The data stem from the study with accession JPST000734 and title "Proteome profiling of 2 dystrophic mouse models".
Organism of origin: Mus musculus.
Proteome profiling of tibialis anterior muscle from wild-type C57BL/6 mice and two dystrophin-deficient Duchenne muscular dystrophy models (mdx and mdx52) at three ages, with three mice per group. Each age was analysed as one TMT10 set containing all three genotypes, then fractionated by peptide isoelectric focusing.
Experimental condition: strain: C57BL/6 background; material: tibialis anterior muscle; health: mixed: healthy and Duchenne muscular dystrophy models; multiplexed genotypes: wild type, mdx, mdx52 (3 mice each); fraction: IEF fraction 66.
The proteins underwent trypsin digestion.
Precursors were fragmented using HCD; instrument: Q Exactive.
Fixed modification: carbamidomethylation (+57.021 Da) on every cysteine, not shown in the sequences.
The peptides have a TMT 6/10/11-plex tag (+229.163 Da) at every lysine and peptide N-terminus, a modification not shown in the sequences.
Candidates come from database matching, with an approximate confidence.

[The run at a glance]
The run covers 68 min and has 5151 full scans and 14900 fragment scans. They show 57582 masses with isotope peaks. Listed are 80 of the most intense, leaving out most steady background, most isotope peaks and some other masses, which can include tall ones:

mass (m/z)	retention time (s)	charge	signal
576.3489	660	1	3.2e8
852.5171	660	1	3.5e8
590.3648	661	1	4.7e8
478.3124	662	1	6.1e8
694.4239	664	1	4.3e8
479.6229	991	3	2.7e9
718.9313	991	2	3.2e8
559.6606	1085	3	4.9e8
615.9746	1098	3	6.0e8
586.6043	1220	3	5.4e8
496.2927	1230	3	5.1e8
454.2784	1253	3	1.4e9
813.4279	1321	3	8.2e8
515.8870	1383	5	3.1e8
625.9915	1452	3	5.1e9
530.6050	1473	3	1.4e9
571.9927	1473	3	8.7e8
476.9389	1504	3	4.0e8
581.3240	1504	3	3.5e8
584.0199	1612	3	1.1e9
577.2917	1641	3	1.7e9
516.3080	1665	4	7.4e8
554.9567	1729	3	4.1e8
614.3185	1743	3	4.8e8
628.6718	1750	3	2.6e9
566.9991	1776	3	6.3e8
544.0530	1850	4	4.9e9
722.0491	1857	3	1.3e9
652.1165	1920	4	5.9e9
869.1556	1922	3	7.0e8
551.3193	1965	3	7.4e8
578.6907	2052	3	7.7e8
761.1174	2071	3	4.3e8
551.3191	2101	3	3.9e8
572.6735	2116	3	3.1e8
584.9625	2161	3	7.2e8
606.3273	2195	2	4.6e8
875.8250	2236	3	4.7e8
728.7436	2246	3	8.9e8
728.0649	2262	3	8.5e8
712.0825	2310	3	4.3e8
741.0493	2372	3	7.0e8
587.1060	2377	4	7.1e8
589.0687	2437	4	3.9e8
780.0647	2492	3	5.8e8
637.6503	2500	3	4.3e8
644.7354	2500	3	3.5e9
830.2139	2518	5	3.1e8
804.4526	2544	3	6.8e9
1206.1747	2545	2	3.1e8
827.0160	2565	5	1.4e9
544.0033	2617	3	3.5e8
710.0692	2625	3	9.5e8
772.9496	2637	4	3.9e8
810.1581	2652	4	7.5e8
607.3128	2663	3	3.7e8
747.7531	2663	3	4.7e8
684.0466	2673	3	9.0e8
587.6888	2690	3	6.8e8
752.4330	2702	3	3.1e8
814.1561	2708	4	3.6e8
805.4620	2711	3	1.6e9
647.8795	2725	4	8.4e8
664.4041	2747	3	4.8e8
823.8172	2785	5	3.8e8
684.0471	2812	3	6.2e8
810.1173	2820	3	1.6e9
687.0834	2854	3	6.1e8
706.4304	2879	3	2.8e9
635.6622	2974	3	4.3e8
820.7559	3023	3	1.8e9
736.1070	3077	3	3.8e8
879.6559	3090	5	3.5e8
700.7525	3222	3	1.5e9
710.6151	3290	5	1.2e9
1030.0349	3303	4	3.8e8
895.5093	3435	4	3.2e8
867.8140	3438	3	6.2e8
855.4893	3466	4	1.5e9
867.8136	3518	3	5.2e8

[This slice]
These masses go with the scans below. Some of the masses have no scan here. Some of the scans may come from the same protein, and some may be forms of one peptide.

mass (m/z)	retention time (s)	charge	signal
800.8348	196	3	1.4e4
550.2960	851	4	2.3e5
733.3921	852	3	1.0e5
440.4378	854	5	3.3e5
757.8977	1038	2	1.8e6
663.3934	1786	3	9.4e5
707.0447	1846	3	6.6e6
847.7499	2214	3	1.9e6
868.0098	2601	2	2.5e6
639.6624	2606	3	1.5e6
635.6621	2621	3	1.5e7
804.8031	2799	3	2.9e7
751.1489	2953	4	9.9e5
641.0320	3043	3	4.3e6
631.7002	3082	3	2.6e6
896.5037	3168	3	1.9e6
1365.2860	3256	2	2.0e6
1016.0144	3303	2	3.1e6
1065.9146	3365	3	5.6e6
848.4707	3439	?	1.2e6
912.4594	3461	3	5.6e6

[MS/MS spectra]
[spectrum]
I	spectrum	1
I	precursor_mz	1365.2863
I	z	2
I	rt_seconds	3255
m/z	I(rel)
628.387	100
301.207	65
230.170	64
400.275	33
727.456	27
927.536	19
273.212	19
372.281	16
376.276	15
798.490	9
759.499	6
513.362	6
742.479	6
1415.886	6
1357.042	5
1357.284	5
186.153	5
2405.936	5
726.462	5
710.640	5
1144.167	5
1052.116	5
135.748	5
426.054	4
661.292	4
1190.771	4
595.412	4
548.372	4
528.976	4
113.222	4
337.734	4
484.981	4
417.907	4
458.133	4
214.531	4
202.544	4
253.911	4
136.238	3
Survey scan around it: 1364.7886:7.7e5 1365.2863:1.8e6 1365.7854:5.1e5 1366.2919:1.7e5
Candidate sequences:
1. AVLDVAETGTEAAAATGVIGGIRK isolated at M+1 (90%)
Fragment ions:
376.276  y1
759.499  y5
301.207  b1
400.275  b2
513.362  b3
628.387  b4
727.456  b5
798.490  b6
927.536  b7
742.479  y5-NH3
273.212  a1
372.281  a2
230.170  intact tag

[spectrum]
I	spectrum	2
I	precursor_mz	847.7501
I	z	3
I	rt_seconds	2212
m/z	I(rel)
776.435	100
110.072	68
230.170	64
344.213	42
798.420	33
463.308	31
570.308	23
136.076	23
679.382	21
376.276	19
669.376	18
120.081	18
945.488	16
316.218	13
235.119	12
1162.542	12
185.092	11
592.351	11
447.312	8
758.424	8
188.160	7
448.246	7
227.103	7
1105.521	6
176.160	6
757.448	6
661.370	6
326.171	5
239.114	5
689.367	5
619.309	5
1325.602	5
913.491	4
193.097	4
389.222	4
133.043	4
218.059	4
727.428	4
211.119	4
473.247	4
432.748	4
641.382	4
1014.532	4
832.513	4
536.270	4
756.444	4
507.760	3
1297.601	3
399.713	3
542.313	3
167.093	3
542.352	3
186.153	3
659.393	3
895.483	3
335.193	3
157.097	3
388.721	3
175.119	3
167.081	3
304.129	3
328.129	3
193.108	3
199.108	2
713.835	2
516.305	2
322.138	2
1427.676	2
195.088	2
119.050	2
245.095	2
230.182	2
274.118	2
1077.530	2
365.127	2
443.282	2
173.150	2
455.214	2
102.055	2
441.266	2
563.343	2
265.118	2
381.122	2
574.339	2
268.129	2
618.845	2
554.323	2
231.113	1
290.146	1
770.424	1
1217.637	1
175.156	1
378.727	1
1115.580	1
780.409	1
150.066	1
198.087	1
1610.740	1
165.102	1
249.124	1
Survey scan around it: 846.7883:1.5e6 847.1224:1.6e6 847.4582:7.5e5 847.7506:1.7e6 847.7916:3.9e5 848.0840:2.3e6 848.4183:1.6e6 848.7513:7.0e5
Candidate sequences:
1. NPEVEFCGYTTTHPSESK (99%)
Fragment ions:
376.276  y1
463.308  y2
592.351  y3
679.382  y4
776.435  y5
388.721  y5++
913.491  y6
1115.580  y8
344.213  b1
441.266  b2
570.308  b3
669.376  b4
798.420  b5
945.488  b6
1105.521  b7
1162.542  b8
1325.602  b9
574.339  y3-H2O
661.370  y4-H2O
758.424  y5-H2O
895.483  y6-H2O
448.246  y6-H2O++
780.409  b5-H2O
1610.740  b12-H2O
316.218  a1
542.313  a3
641.382  a4
770.424  a5
1077.530  a7
1297.601  a9
157.097  internal-PS-CO
167.081  internal-PS-H2O
185.092  internal-PS
199.108  internal-PE-CO
211.119  internal-TH-CO
218.059  internal-CG
227.103  internal-PE
235.119  internal-HP
239.114  internal-TH
265.118  internal-YT
304.129  internal-GYT-H2O
322.138  internal-GYT
326.171  internal-PEV
365.127  internal-FCG
381.122  internal-CGY
455.214  internal-PEVE
102.055  E immonium
110.072  H immonium
120.081  F immonium
133.043  C(cam) immonium
136.076  Y immonium
230.170  intact tag

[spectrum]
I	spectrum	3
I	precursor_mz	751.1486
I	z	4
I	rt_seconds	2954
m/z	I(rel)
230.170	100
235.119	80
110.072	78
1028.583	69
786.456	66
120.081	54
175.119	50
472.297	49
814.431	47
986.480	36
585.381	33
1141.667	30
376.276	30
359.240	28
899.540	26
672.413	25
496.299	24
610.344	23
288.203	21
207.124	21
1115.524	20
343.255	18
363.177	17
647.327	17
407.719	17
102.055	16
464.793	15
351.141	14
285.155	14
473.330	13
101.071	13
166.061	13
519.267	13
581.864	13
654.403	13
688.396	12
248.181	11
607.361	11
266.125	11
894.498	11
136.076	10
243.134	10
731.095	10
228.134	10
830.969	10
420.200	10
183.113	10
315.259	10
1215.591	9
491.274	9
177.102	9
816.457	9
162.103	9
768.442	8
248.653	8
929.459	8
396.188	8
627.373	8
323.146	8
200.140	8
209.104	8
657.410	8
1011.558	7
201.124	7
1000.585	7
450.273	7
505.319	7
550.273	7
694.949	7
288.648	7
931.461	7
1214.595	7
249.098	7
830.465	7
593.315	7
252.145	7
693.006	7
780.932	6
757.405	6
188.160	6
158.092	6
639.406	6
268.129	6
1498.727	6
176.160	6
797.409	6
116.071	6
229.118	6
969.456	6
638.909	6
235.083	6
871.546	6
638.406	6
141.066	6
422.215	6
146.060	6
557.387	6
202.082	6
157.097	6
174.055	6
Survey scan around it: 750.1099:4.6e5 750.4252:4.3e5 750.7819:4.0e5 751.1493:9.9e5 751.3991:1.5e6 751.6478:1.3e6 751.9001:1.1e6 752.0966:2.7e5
Candidate sequences:
1. LELSNLEIPHQGVQVEGDGFNHAIR (99%)
Fragment ions:
175.119  y1
288.203  y2
359.240  y3
496.299  y4
248.653  y4++
610.344  y5
757.405  y6
814.431  y7
407.719  y7++
929.459  y8
986.480  y9
1115.524  y10
1214.595  y11
1498.727  y14
343.255  b1
472.297  b2
585.381  b3
672.413  b4
786.456  b5
899.540  b6
1028.583  b7
1141.667  b8
688.396  b10++
780.932  b12++
830.465  b13++
894.498  b14++
158.092  y1-NH3
593.315  y5-NH3
797.409  y7-NH3
969.456  y9-NH3
654.403  b4-H2O
768.442  b5-H2O
1011.558  b7-NH3
315.259  a1
557.387  a3
871.546  a6
1000.585  a7
157.097  internal-GV
183.113  internal-LS-H2O
200.140  internal-NL-CO
201.124  internal-LS
202.082  internal-SN
207.124  internal-PH-CO
209.104  internal-HA
228.134  internal-NL
229.118  internal-VE
235.119  internal-PH
243.134  internal-EL
266.125  internal-HQ
285.155  internal-QGV
323.146  internal-HQG
363.177  internal-PHQ
420.200  internal-PHQG
422.215  internal-HQGV
519.267  internal-PHQGV
647.327  internal-PHQGVQ
101.071  Q immonium
102.055  E immonium
110.072  H immonium
120.081  F immonium
230.170  intact tag
830.969  b13++ isotope
1215.591  y11 isotope

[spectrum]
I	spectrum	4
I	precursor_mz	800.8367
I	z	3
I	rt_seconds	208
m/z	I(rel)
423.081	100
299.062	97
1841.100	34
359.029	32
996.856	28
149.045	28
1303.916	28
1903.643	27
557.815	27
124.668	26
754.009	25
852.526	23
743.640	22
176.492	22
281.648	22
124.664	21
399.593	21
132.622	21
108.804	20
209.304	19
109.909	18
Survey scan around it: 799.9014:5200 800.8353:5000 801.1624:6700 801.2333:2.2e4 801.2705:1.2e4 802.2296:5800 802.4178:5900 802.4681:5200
Candidate sequences: no confident match

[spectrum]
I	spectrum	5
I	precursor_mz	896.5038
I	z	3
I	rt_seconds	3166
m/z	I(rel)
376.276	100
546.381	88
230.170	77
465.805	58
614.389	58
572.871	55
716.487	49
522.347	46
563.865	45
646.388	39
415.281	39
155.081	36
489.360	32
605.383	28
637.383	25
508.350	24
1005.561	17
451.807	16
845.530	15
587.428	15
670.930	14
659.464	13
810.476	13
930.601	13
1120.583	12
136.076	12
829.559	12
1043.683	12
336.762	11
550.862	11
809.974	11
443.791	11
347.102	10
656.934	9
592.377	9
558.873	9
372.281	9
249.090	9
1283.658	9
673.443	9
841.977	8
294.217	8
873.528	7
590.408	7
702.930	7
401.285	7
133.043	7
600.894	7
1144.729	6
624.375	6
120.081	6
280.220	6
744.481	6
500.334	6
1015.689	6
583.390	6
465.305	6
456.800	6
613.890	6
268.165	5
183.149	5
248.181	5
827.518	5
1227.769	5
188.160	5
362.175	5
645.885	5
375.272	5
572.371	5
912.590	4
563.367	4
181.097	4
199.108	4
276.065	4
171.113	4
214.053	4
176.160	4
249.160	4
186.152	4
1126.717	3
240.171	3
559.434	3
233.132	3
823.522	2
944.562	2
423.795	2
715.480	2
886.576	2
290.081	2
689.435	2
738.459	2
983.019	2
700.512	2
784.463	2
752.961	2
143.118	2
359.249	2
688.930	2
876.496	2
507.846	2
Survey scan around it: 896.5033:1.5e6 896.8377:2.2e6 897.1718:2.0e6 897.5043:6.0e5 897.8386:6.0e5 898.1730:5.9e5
Candidate sequences:
1. KIETITM[+15.9949]IYDCEGLGLK (99%)
Fragment ions:
376.276  y1
489.360  y2
546.381  y3
659.464  y4
716.487  y5
845.530  y6
1005.561  y7
1120.583  y8
1283.658  y9
587.428  b1
294.217  b1++
700.512  b2
829.559  b3
415.281  b3++
930.601  b4
465.805  b4++
1043.683  b5
522.347  b5++
1144.729  b6
572.871  b6++
646.388  b7++
702.930  b8++
784.463  b9++
841.977  b10++
359.249  y1-NH3
827.518  y6-H2O
912.590  b4-H2O
456.800  b4-H2O++
1126.717  b6-H2O
563.865  b6-H2O++
1227.769  b7-CH4SO
637.383  b7-H2O++
559.434  a1
1015.689  a5
143.118  internal-GL-CO
171.113  internal-GL
249.090  internal-TM[+15.9949]
276.065  internal-DC
290.081  internal-CE
347.102  internal-CEG
362.175  internal-ITM[+15.9949]
133.043  C(cam) immonium
136.076  Y immonium
230.170  intact tag

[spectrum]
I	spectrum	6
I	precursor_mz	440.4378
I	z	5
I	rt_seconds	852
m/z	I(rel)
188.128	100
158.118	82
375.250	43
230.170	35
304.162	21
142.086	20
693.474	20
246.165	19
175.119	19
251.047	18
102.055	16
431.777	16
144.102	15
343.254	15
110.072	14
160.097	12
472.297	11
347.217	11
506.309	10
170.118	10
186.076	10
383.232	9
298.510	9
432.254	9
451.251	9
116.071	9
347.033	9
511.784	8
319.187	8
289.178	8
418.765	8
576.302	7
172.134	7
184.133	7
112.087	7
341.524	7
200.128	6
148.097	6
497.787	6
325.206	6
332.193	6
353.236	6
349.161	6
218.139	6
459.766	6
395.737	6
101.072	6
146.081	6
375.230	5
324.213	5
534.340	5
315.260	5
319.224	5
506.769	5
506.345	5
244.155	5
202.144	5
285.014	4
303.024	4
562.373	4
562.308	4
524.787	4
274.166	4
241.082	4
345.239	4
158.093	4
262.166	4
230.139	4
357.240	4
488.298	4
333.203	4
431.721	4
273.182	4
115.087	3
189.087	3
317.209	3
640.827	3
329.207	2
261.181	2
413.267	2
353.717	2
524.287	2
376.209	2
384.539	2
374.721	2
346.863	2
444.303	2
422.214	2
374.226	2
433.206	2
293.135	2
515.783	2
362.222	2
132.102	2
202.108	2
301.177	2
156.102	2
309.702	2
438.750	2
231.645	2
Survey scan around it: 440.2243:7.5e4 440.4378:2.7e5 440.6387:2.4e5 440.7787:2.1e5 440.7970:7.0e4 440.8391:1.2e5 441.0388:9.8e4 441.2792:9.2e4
Candidate sequences:
1. LEHRQEEEQKEER (99%)
Fragment ions:
175.119  y1
304.162  y2
433.206  y3
395.737  y4++
459.766  y5++
524.287  y6++
343.254  b1
472.297  b2
383.232  b4++
298.510  b5+++
511.784  b6++
341.524  b6+++
576.302  b7++
384.539  b7+++
640.827  b8++
158.093  y1-NH3
451.251  y5-NH3++
374.226  b4-H2O++
374.721  b4-NH3++
438.750  b5-NH3++
315.260  a1
444.303  a2
101.072  Q immonium
102.055  E immonium
110.072  H immonium
112.087  R-NH3 immonium
230.170  intact tag

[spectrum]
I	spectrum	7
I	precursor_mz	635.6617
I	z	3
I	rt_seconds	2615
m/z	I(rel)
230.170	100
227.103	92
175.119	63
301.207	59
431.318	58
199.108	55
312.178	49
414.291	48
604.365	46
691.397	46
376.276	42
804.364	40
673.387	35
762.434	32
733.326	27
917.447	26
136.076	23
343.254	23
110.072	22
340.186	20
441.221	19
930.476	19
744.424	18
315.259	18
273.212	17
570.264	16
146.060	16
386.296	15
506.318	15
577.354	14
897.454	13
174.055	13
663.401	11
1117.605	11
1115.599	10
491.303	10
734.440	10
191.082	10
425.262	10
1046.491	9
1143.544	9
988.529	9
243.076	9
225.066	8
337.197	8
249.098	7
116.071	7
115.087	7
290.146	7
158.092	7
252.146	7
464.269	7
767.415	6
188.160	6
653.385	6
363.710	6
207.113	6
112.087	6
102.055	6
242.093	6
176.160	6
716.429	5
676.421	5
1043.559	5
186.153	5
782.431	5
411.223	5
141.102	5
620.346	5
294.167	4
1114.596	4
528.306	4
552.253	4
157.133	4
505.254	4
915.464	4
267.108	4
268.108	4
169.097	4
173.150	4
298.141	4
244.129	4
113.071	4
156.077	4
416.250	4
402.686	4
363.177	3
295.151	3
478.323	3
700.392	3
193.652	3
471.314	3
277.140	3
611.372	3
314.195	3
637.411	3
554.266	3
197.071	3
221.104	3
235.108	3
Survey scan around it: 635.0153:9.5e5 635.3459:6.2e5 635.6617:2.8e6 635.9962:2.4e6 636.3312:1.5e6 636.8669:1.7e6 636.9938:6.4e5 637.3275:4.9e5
Candidate sequences:
1. AIW[+3.9949]SAPELAYEEHR (90%)
Fragment ions:
175.119  y1
312.178  y2
441.221  y3
570.264  y4
733.326  y5
804.364  y6
402.686  y6++
917.447  y7
1046.491  y8
1143.544  y9
301.207  b1
414.291  b2
604.365  b3
691.397  b4
762.434  b5
988.529  b7
158.092  y1-NH3
294.167  y2-H2O
295.151  y2-NH3
552.253  y4-H2O
673.387  b4-H2O
744.424  b5-H2O
273.212  a1
386.296  a2
663.401  a4
734.440  a5
141.102  internal-AP-CO
169.097  internal-AP
199.108  internal-PE-CO
207.113  internal-AY-CO
227.103  internal-PE
235.108  internal-AY
249.098  internal-EH-H2O
267.108  internal-EH
298.141  internal-APE
340.186  internal-PEL
411.223  internal-APEL
102.055  E immonium
110.072  H immonium
112.087  R-NH3 immonium
136.076  Y immonium
230.170  intact tag

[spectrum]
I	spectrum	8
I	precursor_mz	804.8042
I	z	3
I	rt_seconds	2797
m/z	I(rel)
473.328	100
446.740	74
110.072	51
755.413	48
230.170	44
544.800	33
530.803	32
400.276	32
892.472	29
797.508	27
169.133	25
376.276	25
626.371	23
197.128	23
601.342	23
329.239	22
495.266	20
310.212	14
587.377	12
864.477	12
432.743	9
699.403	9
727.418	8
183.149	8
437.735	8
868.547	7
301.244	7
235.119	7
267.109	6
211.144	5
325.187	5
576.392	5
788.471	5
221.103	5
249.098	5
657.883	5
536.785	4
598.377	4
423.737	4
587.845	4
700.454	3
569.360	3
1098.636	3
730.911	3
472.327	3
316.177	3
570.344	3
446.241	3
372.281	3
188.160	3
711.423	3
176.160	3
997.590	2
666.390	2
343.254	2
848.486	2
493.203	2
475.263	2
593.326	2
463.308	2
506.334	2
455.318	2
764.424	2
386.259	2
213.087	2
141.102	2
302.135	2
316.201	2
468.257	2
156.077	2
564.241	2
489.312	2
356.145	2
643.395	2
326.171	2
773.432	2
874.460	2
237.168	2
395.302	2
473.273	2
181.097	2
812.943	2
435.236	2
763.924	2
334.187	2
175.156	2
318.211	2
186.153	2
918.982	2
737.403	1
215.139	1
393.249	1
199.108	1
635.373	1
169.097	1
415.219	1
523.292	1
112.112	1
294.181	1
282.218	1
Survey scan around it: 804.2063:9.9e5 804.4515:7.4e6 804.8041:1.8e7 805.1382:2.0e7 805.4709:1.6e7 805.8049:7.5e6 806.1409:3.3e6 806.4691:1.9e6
Candidate sequences:
1. VAPEEHPVLLTEAPLNPK (99%)
Fragment ions:
376.276  y1
473.328  y2
237.168  y2++
587.377  y3
700.454  y4
797.508  y5
868.547  y6
997.590  y7
1098.636  y8
329.239  b1
400.276  b2
626.371  b4
755.413  b5
892.472  b6
446.740  b6++
495.266  b7++
544.800  b8++
601.342  b9++
657.883  b10++
455.318  y2-H2O
569.360  y3-H2O
570.344  y3-NH3
737.403  b5-H2O
874.460  b6-H2O
437.735  b6-H2O++
699.403  b11-H2O++
763.924  b12-H2O++
301.244  a1
372.281  a2
598.377  a4
727.418  a5
864.477  a6
141.102  internal-AP-CO
169.097  internal-AP
169.133  internal-PV-CO
183.149  internal-PL-CO
197.128  internal-PV
211.144  internal-PL
215.139  internal-LT
235.119  internal-HP
249.098  internal-EH-H2O
267.109  internal-EH
302.135  internal-TEA
310.212  internal-PVL
325.187  internal-PLN
334.187  internal-HPV
356.145  internal-PEE
415.219  internal-LTEA
493.203  internal-PEEH
110.072  H immonium
230.170  intact tag
764.424  b12-H2O++ isotope

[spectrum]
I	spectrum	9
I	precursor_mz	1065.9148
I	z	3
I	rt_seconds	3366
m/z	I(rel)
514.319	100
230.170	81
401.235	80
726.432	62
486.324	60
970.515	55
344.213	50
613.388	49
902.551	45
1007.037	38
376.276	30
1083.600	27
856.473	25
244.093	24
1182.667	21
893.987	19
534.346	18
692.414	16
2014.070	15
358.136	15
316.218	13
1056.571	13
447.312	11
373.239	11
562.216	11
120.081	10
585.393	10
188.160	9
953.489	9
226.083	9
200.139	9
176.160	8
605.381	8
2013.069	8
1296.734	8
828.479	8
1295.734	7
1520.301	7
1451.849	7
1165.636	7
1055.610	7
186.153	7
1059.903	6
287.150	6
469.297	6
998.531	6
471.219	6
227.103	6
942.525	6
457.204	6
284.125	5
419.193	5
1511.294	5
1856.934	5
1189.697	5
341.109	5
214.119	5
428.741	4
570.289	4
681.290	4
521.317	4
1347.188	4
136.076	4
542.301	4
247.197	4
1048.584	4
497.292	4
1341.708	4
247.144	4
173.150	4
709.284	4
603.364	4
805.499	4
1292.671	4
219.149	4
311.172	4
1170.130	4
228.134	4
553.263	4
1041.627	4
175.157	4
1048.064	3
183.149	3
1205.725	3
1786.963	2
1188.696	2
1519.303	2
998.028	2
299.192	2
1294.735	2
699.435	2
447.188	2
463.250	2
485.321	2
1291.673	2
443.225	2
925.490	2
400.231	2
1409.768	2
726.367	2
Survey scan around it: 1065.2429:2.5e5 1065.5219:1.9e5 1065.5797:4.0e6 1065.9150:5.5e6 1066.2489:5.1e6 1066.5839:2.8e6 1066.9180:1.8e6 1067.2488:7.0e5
Candidate sequences:
1. NGIVNENIVPEGYDFVFRPISASAK isolated at M+1 (99%)
Fragment ions:
376.276  y1
447.312  y2
534.346  y3
605.381  y4
692.414  y5
805.499  y6
902.551  y7
1205.725  y9
603.364  y9++
1451.849  y11
726.432  y11++
1786.963  y14
893.987  y14++
2013.069  y16
1007.037  y16++
1056.571  y17++
1170.130  y19++
1291.673  y21++
344.213  b1
401.235  b2
514.319  b3
613.388  b4
856.473  b6
970.515  b7
1083.600  b8
1182.667  b9
1041.627  y8-NH3
521.317  y8-NH3++
1188.696  y9-NH3
998.028  y16-H2O++
998.531  y16-NH3++
1048.064  y17-NH3++
497.292  b3-NH3
953.489  b7-NH3
1165.636  b9-NH3
316.218  a1
373.239  a2
486.324  a3
585.393  a4
828.479  a6
942.525  a7
1055.610  a8
1059.903  prec-NH3+++
200.139  internal-NI-CO
214.119  internal-VN
219.149  internal-FV-CO
226.083  internal-NE-H2O
227.103  internal-PE
228.134  internal-NI
244.093  internal-NE
247.144  internal-FV
284.125  internal-PEG
358.136  internal-NEN
447.188  internal-PEGY
457.204  internal-VNEN
471.219  internal-NENI
562.216  internal-PEGYD
709.284  internal-PEGYDF
120.081  F immonium
136.076  Y immonium
230.170  intact tag
1189.697  y9-NH3 isotope
2014.070  y16 isotope

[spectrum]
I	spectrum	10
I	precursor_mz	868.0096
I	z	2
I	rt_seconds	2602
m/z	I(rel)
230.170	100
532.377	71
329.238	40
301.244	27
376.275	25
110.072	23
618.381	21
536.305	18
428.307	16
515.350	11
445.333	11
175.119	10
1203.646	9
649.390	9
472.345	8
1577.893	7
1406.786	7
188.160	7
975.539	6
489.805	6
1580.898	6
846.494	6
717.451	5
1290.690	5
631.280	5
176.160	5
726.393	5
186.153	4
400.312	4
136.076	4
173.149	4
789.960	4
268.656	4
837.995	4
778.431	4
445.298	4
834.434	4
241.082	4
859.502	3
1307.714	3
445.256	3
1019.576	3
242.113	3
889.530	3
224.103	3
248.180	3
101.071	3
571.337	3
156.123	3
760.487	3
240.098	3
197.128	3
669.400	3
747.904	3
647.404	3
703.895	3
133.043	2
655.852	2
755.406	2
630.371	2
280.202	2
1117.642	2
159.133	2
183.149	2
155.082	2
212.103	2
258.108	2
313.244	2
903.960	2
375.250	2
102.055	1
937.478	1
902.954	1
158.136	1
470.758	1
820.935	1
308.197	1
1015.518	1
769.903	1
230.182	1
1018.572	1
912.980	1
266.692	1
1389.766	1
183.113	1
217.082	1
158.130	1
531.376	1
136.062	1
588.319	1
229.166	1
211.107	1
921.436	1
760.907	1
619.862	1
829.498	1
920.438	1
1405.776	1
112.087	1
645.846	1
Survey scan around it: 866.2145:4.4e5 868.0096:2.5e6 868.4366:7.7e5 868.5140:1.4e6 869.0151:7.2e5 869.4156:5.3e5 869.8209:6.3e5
Candidate sequences:
1. VVW[+3.9949]VEEIDKR (45%)
2. VVW[+3.9949]VEELDKR (45%)
Fragment ions (top candidate):
175.119  y1
532.377  y2
647.404  y3
760.487  y4
889.530  y5
1018.572  y6
1117.642  y7
1307.714  y8
1406.786  y9
703.895  y9++
329.238  b1
428.307  b2
618.381  b3
717.451  b4
846.494  b5
975.539  b6
1203.646  b8
515.350  y2-NH3
630.371  y3-NH3
1290.690  y8-NH3
645.846  y8-NH3++
1389.766  y9-NH3
301.244  a1
400.312  a2
859.502  prec-NH3++
102.055  E immonium
112.087  R-NH3 immonium
230.170  intact tag

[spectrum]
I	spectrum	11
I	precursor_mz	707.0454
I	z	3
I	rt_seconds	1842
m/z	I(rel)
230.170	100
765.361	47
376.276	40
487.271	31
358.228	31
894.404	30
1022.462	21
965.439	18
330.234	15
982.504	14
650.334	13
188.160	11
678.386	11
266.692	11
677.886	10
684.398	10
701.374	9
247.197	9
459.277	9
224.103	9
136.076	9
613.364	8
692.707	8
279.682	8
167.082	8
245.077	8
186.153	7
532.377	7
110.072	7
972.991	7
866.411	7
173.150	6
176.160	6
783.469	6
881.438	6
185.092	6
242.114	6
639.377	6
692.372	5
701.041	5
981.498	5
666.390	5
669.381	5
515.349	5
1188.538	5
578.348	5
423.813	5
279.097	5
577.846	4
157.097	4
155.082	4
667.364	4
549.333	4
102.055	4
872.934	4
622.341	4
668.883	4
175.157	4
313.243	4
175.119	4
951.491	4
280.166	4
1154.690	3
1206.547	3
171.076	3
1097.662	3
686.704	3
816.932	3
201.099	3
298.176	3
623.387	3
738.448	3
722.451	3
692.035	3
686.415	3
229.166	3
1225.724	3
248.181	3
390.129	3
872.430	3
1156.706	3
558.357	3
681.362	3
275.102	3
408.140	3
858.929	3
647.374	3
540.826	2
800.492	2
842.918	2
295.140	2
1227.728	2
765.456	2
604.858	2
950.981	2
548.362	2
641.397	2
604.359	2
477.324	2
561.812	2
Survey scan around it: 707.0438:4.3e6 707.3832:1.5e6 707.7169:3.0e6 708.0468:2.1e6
Candidate sequences:
1. QEYDESGP[+15.9949]SIVHRK (30%)
2. QEYDESGPSIVH[+15.9949]RK (20%)
3. none of these (50%)
Fragment ions (top candidate):
376.276  y1
532.377  y2
266.692  y2++
1225.724  y9
613.364  y9++
677.886  y10++
816.932  y12++
358.228  b1
487.271  b2
650.334  b3
765.361  b4
894.404  b5
872.430  b13++
515.349  y2-NH3
604.359  y9-H2O++
668.883  y10-H2O++
872.934  y13-NH3++
330.234  a1
459.277  a2
622.341  a3
866.411  a5
701.041  prec-H2O+++
701.374  prec-NH3+++
171.076  internal-GP[+15.9949]
245.077  internal-DE
279.097  internal-YD
390.129  internal-EYD-H2O
408.140  internal-EYD
102.055  E immonium
110.072  H immonium
136.076  Y immonium
230.170  intact tag
604.858  y9-H2O++ isotope
669.381  y10-H2O++ isotope
678.386  y10++ isotope

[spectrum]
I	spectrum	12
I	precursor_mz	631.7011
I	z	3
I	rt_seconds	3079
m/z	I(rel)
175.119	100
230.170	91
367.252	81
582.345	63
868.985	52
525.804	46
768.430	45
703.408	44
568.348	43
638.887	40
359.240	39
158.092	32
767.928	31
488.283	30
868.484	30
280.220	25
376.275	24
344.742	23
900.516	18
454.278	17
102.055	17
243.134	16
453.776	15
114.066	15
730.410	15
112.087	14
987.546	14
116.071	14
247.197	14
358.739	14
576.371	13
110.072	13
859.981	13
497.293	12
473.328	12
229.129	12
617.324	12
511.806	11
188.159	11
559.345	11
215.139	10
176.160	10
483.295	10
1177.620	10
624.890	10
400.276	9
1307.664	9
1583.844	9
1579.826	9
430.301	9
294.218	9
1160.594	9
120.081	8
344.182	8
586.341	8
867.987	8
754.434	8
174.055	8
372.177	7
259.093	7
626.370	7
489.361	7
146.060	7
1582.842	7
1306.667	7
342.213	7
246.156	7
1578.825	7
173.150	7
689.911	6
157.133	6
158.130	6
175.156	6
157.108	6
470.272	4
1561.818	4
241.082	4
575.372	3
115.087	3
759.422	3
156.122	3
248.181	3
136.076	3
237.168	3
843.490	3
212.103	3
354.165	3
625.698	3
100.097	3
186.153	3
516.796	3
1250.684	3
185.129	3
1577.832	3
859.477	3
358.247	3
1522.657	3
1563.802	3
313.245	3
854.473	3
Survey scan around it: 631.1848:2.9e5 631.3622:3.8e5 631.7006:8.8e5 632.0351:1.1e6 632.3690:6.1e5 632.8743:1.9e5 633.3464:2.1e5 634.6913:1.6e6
Candidate sequences:
1. KEW[+3.9949]SGLLEELAR (90%)
Fragment ions:
175.119  y1
246.156  y2
359.240  y3
488.283  y4
617.324  y5
730.410  y6
843.490  y7
900.516  y8
987.546  y9
1177.620  y10
1306.667  y11
294.218  b1++
358.739  b2++
453.776  b3++
497.293  b4++
525.804  b5++
582.345  b6++
638.887  b7++
703.408  b8++
767.928  b9++
157.108  y1-H2O
158.092  y1-NH3
229.129  y2-NH3
342.213  y3-NH3
470.272  y4-H2O
1160.594  y10-NH3
516.796  b5-H2O++
759.422  b9-NH3++
625.698  prec-H2O+++
157.133  internal-LA-CO
185.129  internal-LA
215.139  internal-LE-CO
241.082  internal-EE-H2O
243.134  internal-LE
259.093  internal-EE
354.165  internal-LEE-H2O
372.177  internal-LEE
102.055  E immonium
112.087  R-NH3 immonium
230.170  intact tag
454.278  b3++ isotope
768.430  b9++ isotope
1307.664  y11 isotope

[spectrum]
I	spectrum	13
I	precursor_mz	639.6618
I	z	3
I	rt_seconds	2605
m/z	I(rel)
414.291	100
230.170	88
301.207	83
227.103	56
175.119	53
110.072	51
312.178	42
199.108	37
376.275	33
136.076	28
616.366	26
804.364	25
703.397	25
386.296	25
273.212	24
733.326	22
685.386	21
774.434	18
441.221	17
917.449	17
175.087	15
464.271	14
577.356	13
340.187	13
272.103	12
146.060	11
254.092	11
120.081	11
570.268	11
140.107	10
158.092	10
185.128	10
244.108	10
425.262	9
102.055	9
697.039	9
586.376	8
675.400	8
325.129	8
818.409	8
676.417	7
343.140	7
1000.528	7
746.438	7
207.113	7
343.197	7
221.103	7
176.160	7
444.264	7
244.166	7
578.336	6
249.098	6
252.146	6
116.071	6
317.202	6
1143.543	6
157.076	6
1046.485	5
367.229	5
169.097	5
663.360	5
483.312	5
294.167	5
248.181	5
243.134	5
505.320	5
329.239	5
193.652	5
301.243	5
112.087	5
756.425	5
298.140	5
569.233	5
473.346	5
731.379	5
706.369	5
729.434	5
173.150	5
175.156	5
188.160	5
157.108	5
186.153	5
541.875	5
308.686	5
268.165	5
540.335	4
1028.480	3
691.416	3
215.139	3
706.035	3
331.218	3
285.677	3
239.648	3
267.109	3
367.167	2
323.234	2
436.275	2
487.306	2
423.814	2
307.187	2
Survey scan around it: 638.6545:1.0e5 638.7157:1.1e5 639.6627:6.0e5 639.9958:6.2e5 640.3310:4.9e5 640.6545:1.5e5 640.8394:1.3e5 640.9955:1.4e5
Relative to scan 7, the neutral mass is about 12.00 Da heavier. Shared peaks include scan 7's y2, y3, y4, y5, y6, y7, y8 and y9. Shifted by that mass: scan 7's b3 to 616.366, b4 to 703.397, b5 to 774.434, b7 to 1000.528.
Candidate sequences:
1. AIW[+15.9949]SAPELAYEEHR (90%)
Fragment ions:
175.119  y1
312.178  y2
441.221  y3
570.268  y4
733.326  y5
367.167  y5++
804.364  y6
917.449  y7
1046.485  y8
1143.543  y9
301.207  b1
414.291  b2
616.366  b3
703.397  b4
774.434  b5
1000.528  b7
157.108  y1-H2O
158.092  y1-NH3
294.167  y2-H2O
1028.480  y8-H2O
685.386  b4-H2O
756.425  b5-H2O
273.212  a1
386.296  a2
675.400  a4
746.438  a5
169.097  internal-AP
185.128  internal-LA
199.108  internal-PE-CO
215.139  internal-EL-CO
227.103  internal-PE
243.134  internal-EL
249.098  internal-EH-H2O
267.109  internal-EH
298.140  internal-APE
340.187  internal-PEL
102.055  E immonium
110.072  H immonium
112.087  R-NH3 immonium
136.076  Y immonium
230.170  intact tag

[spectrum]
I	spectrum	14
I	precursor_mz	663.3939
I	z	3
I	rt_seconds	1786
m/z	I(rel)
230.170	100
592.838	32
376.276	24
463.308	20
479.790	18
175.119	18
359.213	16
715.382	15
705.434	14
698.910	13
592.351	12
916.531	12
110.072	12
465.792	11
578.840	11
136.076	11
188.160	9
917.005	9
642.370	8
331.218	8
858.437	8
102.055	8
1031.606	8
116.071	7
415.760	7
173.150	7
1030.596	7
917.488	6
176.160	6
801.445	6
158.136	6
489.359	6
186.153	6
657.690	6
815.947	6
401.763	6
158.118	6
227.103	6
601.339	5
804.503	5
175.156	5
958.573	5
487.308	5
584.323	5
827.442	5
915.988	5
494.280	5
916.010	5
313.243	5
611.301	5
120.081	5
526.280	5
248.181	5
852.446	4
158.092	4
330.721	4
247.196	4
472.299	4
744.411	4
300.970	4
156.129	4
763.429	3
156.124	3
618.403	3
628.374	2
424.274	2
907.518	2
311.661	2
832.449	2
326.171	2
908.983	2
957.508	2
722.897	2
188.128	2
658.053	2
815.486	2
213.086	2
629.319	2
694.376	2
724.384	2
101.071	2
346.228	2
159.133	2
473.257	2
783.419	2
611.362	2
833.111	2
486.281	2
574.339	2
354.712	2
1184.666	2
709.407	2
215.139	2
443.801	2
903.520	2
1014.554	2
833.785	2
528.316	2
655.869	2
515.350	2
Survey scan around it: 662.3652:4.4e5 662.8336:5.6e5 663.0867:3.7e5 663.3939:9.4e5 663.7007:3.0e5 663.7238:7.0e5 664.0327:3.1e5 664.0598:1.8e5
Candidate sequences:
1. ENKQPEVLESK (99%)
Fragment ions:
376.276  y1
463.308  y2
592.351  y3
705.434  y4
804.503  y5
1030.596  y7
815.486  y10++
359.213  b1
473.257  b2
415.760  b3++
958.573  b4
479.790  b4++
528.316  b5++
1184.666  b6
592.838  b6++
642.370  b7++
698.910  b8++
763.429  b9++
574.339  y3-H2O
584.323  b6-NH3++
331.218  a1
326.171  internal-PEV
101.071  Q immonium
102.055  E immonium
230.170  intact tag
1031.606  y7 isotope

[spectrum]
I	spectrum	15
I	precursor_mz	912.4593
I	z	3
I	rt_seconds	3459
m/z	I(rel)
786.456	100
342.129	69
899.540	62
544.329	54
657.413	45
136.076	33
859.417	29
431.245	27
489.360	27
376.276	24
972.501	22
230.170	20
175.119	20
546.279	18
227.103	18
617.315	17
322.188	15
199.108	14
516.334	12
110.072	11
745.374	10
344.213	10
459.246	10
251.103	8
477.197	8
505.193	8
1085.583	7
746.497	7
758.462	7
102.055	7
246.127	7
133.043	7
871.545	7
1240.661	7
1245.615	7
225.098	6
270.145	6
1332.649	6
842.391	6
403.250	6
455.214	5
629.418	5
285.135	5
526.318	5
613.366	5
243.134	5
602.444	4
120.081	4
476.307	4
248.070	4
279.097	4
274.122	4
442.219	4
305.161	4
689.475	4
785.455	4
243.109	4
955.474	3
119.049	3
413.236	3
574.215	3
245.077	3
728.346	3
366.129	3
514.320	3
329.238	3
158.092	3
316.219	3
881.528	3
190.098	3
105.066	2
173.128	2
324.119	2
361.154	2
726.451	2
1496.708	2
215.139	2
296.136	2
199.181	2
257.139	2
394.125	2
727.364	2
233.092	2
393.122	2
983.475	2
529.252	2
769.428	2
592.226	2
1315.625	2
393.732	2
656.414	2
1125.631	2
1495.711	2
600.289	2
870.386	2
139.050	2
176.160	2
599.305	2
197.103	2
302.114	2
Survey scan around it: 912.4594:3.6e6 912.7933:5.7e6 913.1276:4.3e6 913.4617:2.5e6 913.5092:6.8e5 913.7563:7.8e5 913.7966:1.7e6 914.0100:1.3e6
Candidate sequences:
1. NSLIELPEDYSCLLNQASHFR (99%)
Fragment ions:
175.119  y1
322.188  y2
459.246  y3
546.279  y4
617.315  y5
745.374  y6
859.417  y7
972.501  y8
1085.583  y9
1245.615  y10
1332.649  y11
1495.711  y12
870.386  y14++
344.213  b1
431.245  b2
544.329  b3
657.413  b4
786.456  b5
899.540  b6
1125.631  b8
1240.661  b9
158.092  y1-NH3
305.161  y2-NH3
442.219  y3-NH3
529.252  y4-NH3
599.305  y5-H2O
600.289  y5-NH3
727.364  y6-H2O
728.346  y6-NH3
842.391  y7-NH3
955.474  y8-NH3
1315.625  y11-NH3
413.236  b2-H2O
526.318  b3-H2O
769.428  b5-NH3
881.528  b6-H2O
316.219  a1
403.250  a2
516.334  a3
629.418  a4
758.462  a5
871.545  a6
197.103  internal-SH-CO
199.108  internal-PE-CO
215.139  internal-IE-CO
225.098  internal-SH
227.103  internal-PE
233.092  internal-YS-H2O
243.109  internal-NQ
243.134  internal-IE
245.077  internal-ED
246.127  internal-CL-CO
248.070  internal-SC
251.103  internal-YS
257.139  internal-HF-CO
274.122  internal-CL
279.097  internal-DY
285.135  internal-HF
296.136  internal-ASH
324.119  internal-PED-H2O
342.129  internal-PED
361.154  internal-SCL
366.129  internal-DYS
455.214  internal-LPED
505.193  internal-PEDY
592.226  internal-PEDYS
102.055  E immonium
110.072  H immonium
120.081  F immonium
133.043  C(cam) immonium
136.076  Y immonium
230.170  intact tag
1496.708  y12 isotope

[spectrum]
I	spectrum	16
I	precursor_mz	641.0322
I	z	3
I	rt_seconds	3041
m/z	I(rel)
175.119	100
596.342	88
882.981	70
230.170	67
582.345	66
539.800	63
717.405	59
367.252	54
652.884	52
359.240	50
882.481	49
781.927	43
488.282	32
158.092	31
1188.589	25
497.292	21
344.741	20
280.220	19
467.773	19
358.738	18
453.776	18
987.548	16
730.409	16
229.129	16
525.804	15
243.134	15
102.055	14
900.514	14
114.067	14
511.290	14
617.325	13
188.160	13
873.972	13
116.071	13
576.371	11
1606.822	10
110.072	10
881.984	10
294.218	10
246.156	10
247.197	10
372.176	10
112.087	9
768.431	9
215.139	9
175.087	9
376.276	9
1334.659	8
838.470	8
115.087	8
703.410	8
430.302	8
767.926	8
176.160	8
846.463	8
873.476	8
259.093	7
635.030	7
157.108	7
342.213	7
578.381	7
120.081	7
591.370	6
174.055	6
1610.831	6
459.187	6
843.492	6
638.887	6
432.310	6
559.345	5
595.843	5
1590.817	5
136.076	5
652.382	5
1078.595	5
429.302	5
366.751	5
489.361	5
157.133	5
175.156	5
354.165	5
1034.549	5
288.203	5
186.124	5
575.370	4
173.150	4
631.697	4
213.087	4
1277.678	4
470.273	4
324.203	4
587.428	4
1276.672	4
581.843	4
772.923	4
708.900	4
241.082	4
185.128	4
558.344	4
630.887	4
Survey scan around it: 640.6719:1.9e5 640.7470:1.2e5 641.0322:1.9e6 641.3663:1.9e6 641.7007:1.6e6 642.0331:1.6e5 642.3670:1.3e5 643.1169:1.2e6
Against scan 12, the neutral mass is about 27.99 Da heavier. The peaks in common include that scan's y2, y3, y4, y5, y6, y7, y8 and y9. Moved by the same mass, divided by the ion's charge: scan 12's b3++ to 467.773, b4++ to 511.290, b5++ to 539.800, b6++ to 596.342, b7++ to 652.884.
Candidate sequences:
1. KEW[+31.9898]SGLLEELAR (90%)
Fragment ions:
175.119  y1
246.156  y2
359.240  y3
488.282  y4
617.325  y5
730.409  y6
843.492  y7
900.514  y8
987.548  y9
1334.659  y11
587.428  b1
294.218  b1++
358.738  b2++
467.773  b3++
511.290  b4++
1078.595  b5
539.800  b5++
596.342  b6++
652.884  b7++
717.405  b8++
781.927  b9++
838.470  b10++
157.108  y1-H2O
158.092  y1-NH3
229.129  y2-NH3
342.213  y3-NH3
470.273  y4-H2O
1188.589  y10-NH3
772.923  b9-H2O++
635.030  prec-H2O+++
157.133  internal-LA-CO
185.128  internal-LA
215.139  internal-LE-CO
241.082  internal-EE-H2O
243.134  internal-LE
259.093  internal-EE
354.165  internal-LEE-H2O
372.176  internal-LEE
102.055  E immonium
112.087  R-NH3 immonium
230.170  intact tag

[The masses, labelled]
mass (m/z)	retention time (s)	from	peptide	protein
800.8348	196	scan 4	unknown	-
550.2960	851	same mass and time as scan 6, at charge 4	LEHRQEEEQKEER	Myom3
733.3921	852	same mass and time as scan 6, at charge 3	LEHRQEEEQKEER	Myom3
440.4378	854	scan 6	LEHRQEEEQKEER	Myom3
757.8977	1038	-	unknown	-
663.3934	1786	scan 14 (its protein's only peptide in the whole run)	ENKQPEVLESK	Caap1 (rests on one peptide)
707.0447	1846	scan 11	QEYDESGP[+15.9949]SIVHRK (only a guess)	Actg1 (or a close relative), if the peptide is right
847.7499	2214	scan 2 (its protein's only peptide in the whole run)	NPEVEFCGYTTTHPSESK	Polr1d (rests on one peptide)
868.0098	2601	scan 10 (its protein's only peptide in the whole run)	VVW[+3.9949]VEEIDKR (I or L uncertain)	Ddx3x (or a close relative) (rests on one peptide)
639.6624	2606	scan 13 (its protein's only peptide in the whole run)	AIW[+15.9949]SAPELAYEEHR	Pm20d2 (rests on one peptide)
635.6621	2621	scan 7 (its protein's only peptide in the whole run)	AIW[+3.9949]SAPELAYEEHR	Pm20d2 (rests on one peptide)
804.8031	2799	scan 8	VAPEEHPVLLTEAPLNPK	Actg1 (or a close relative)
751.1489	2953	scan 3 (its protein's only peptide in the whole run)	LELSNLEIPHQGVQVEGDGFNHAIR	Med14 (rests on one peptide)
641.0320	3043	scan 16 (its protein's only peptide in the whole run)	KEW[+31.9898]SGLLEELAR	Pfkp (rests on one peptide)
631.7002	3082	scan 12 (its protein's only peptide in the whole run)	KEW[+3.9949]SGLLEELAR	Pfkp (rests on one peptide)
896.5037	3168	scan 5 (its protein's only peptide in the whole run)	KIETITM[+15.9949]IYDCEGLGLK	Sec14l2 (rests on one peptide)
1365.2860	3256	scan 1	AVLDVAETGTEAAAATGVIGGIRK isolated at M+1	Serpina3k
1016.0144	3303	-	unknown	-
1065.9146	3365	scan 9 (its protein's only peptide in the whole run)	NGIVNENIVPEGYDFVFRPISASAK isolated at M+1	Vps13a (rests on one peptide)
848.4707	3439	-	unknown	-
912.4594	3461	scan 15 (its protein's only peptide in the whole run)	NSLIELPEDYSCLLNQASHFR	Ubr1 (rests on one peptide)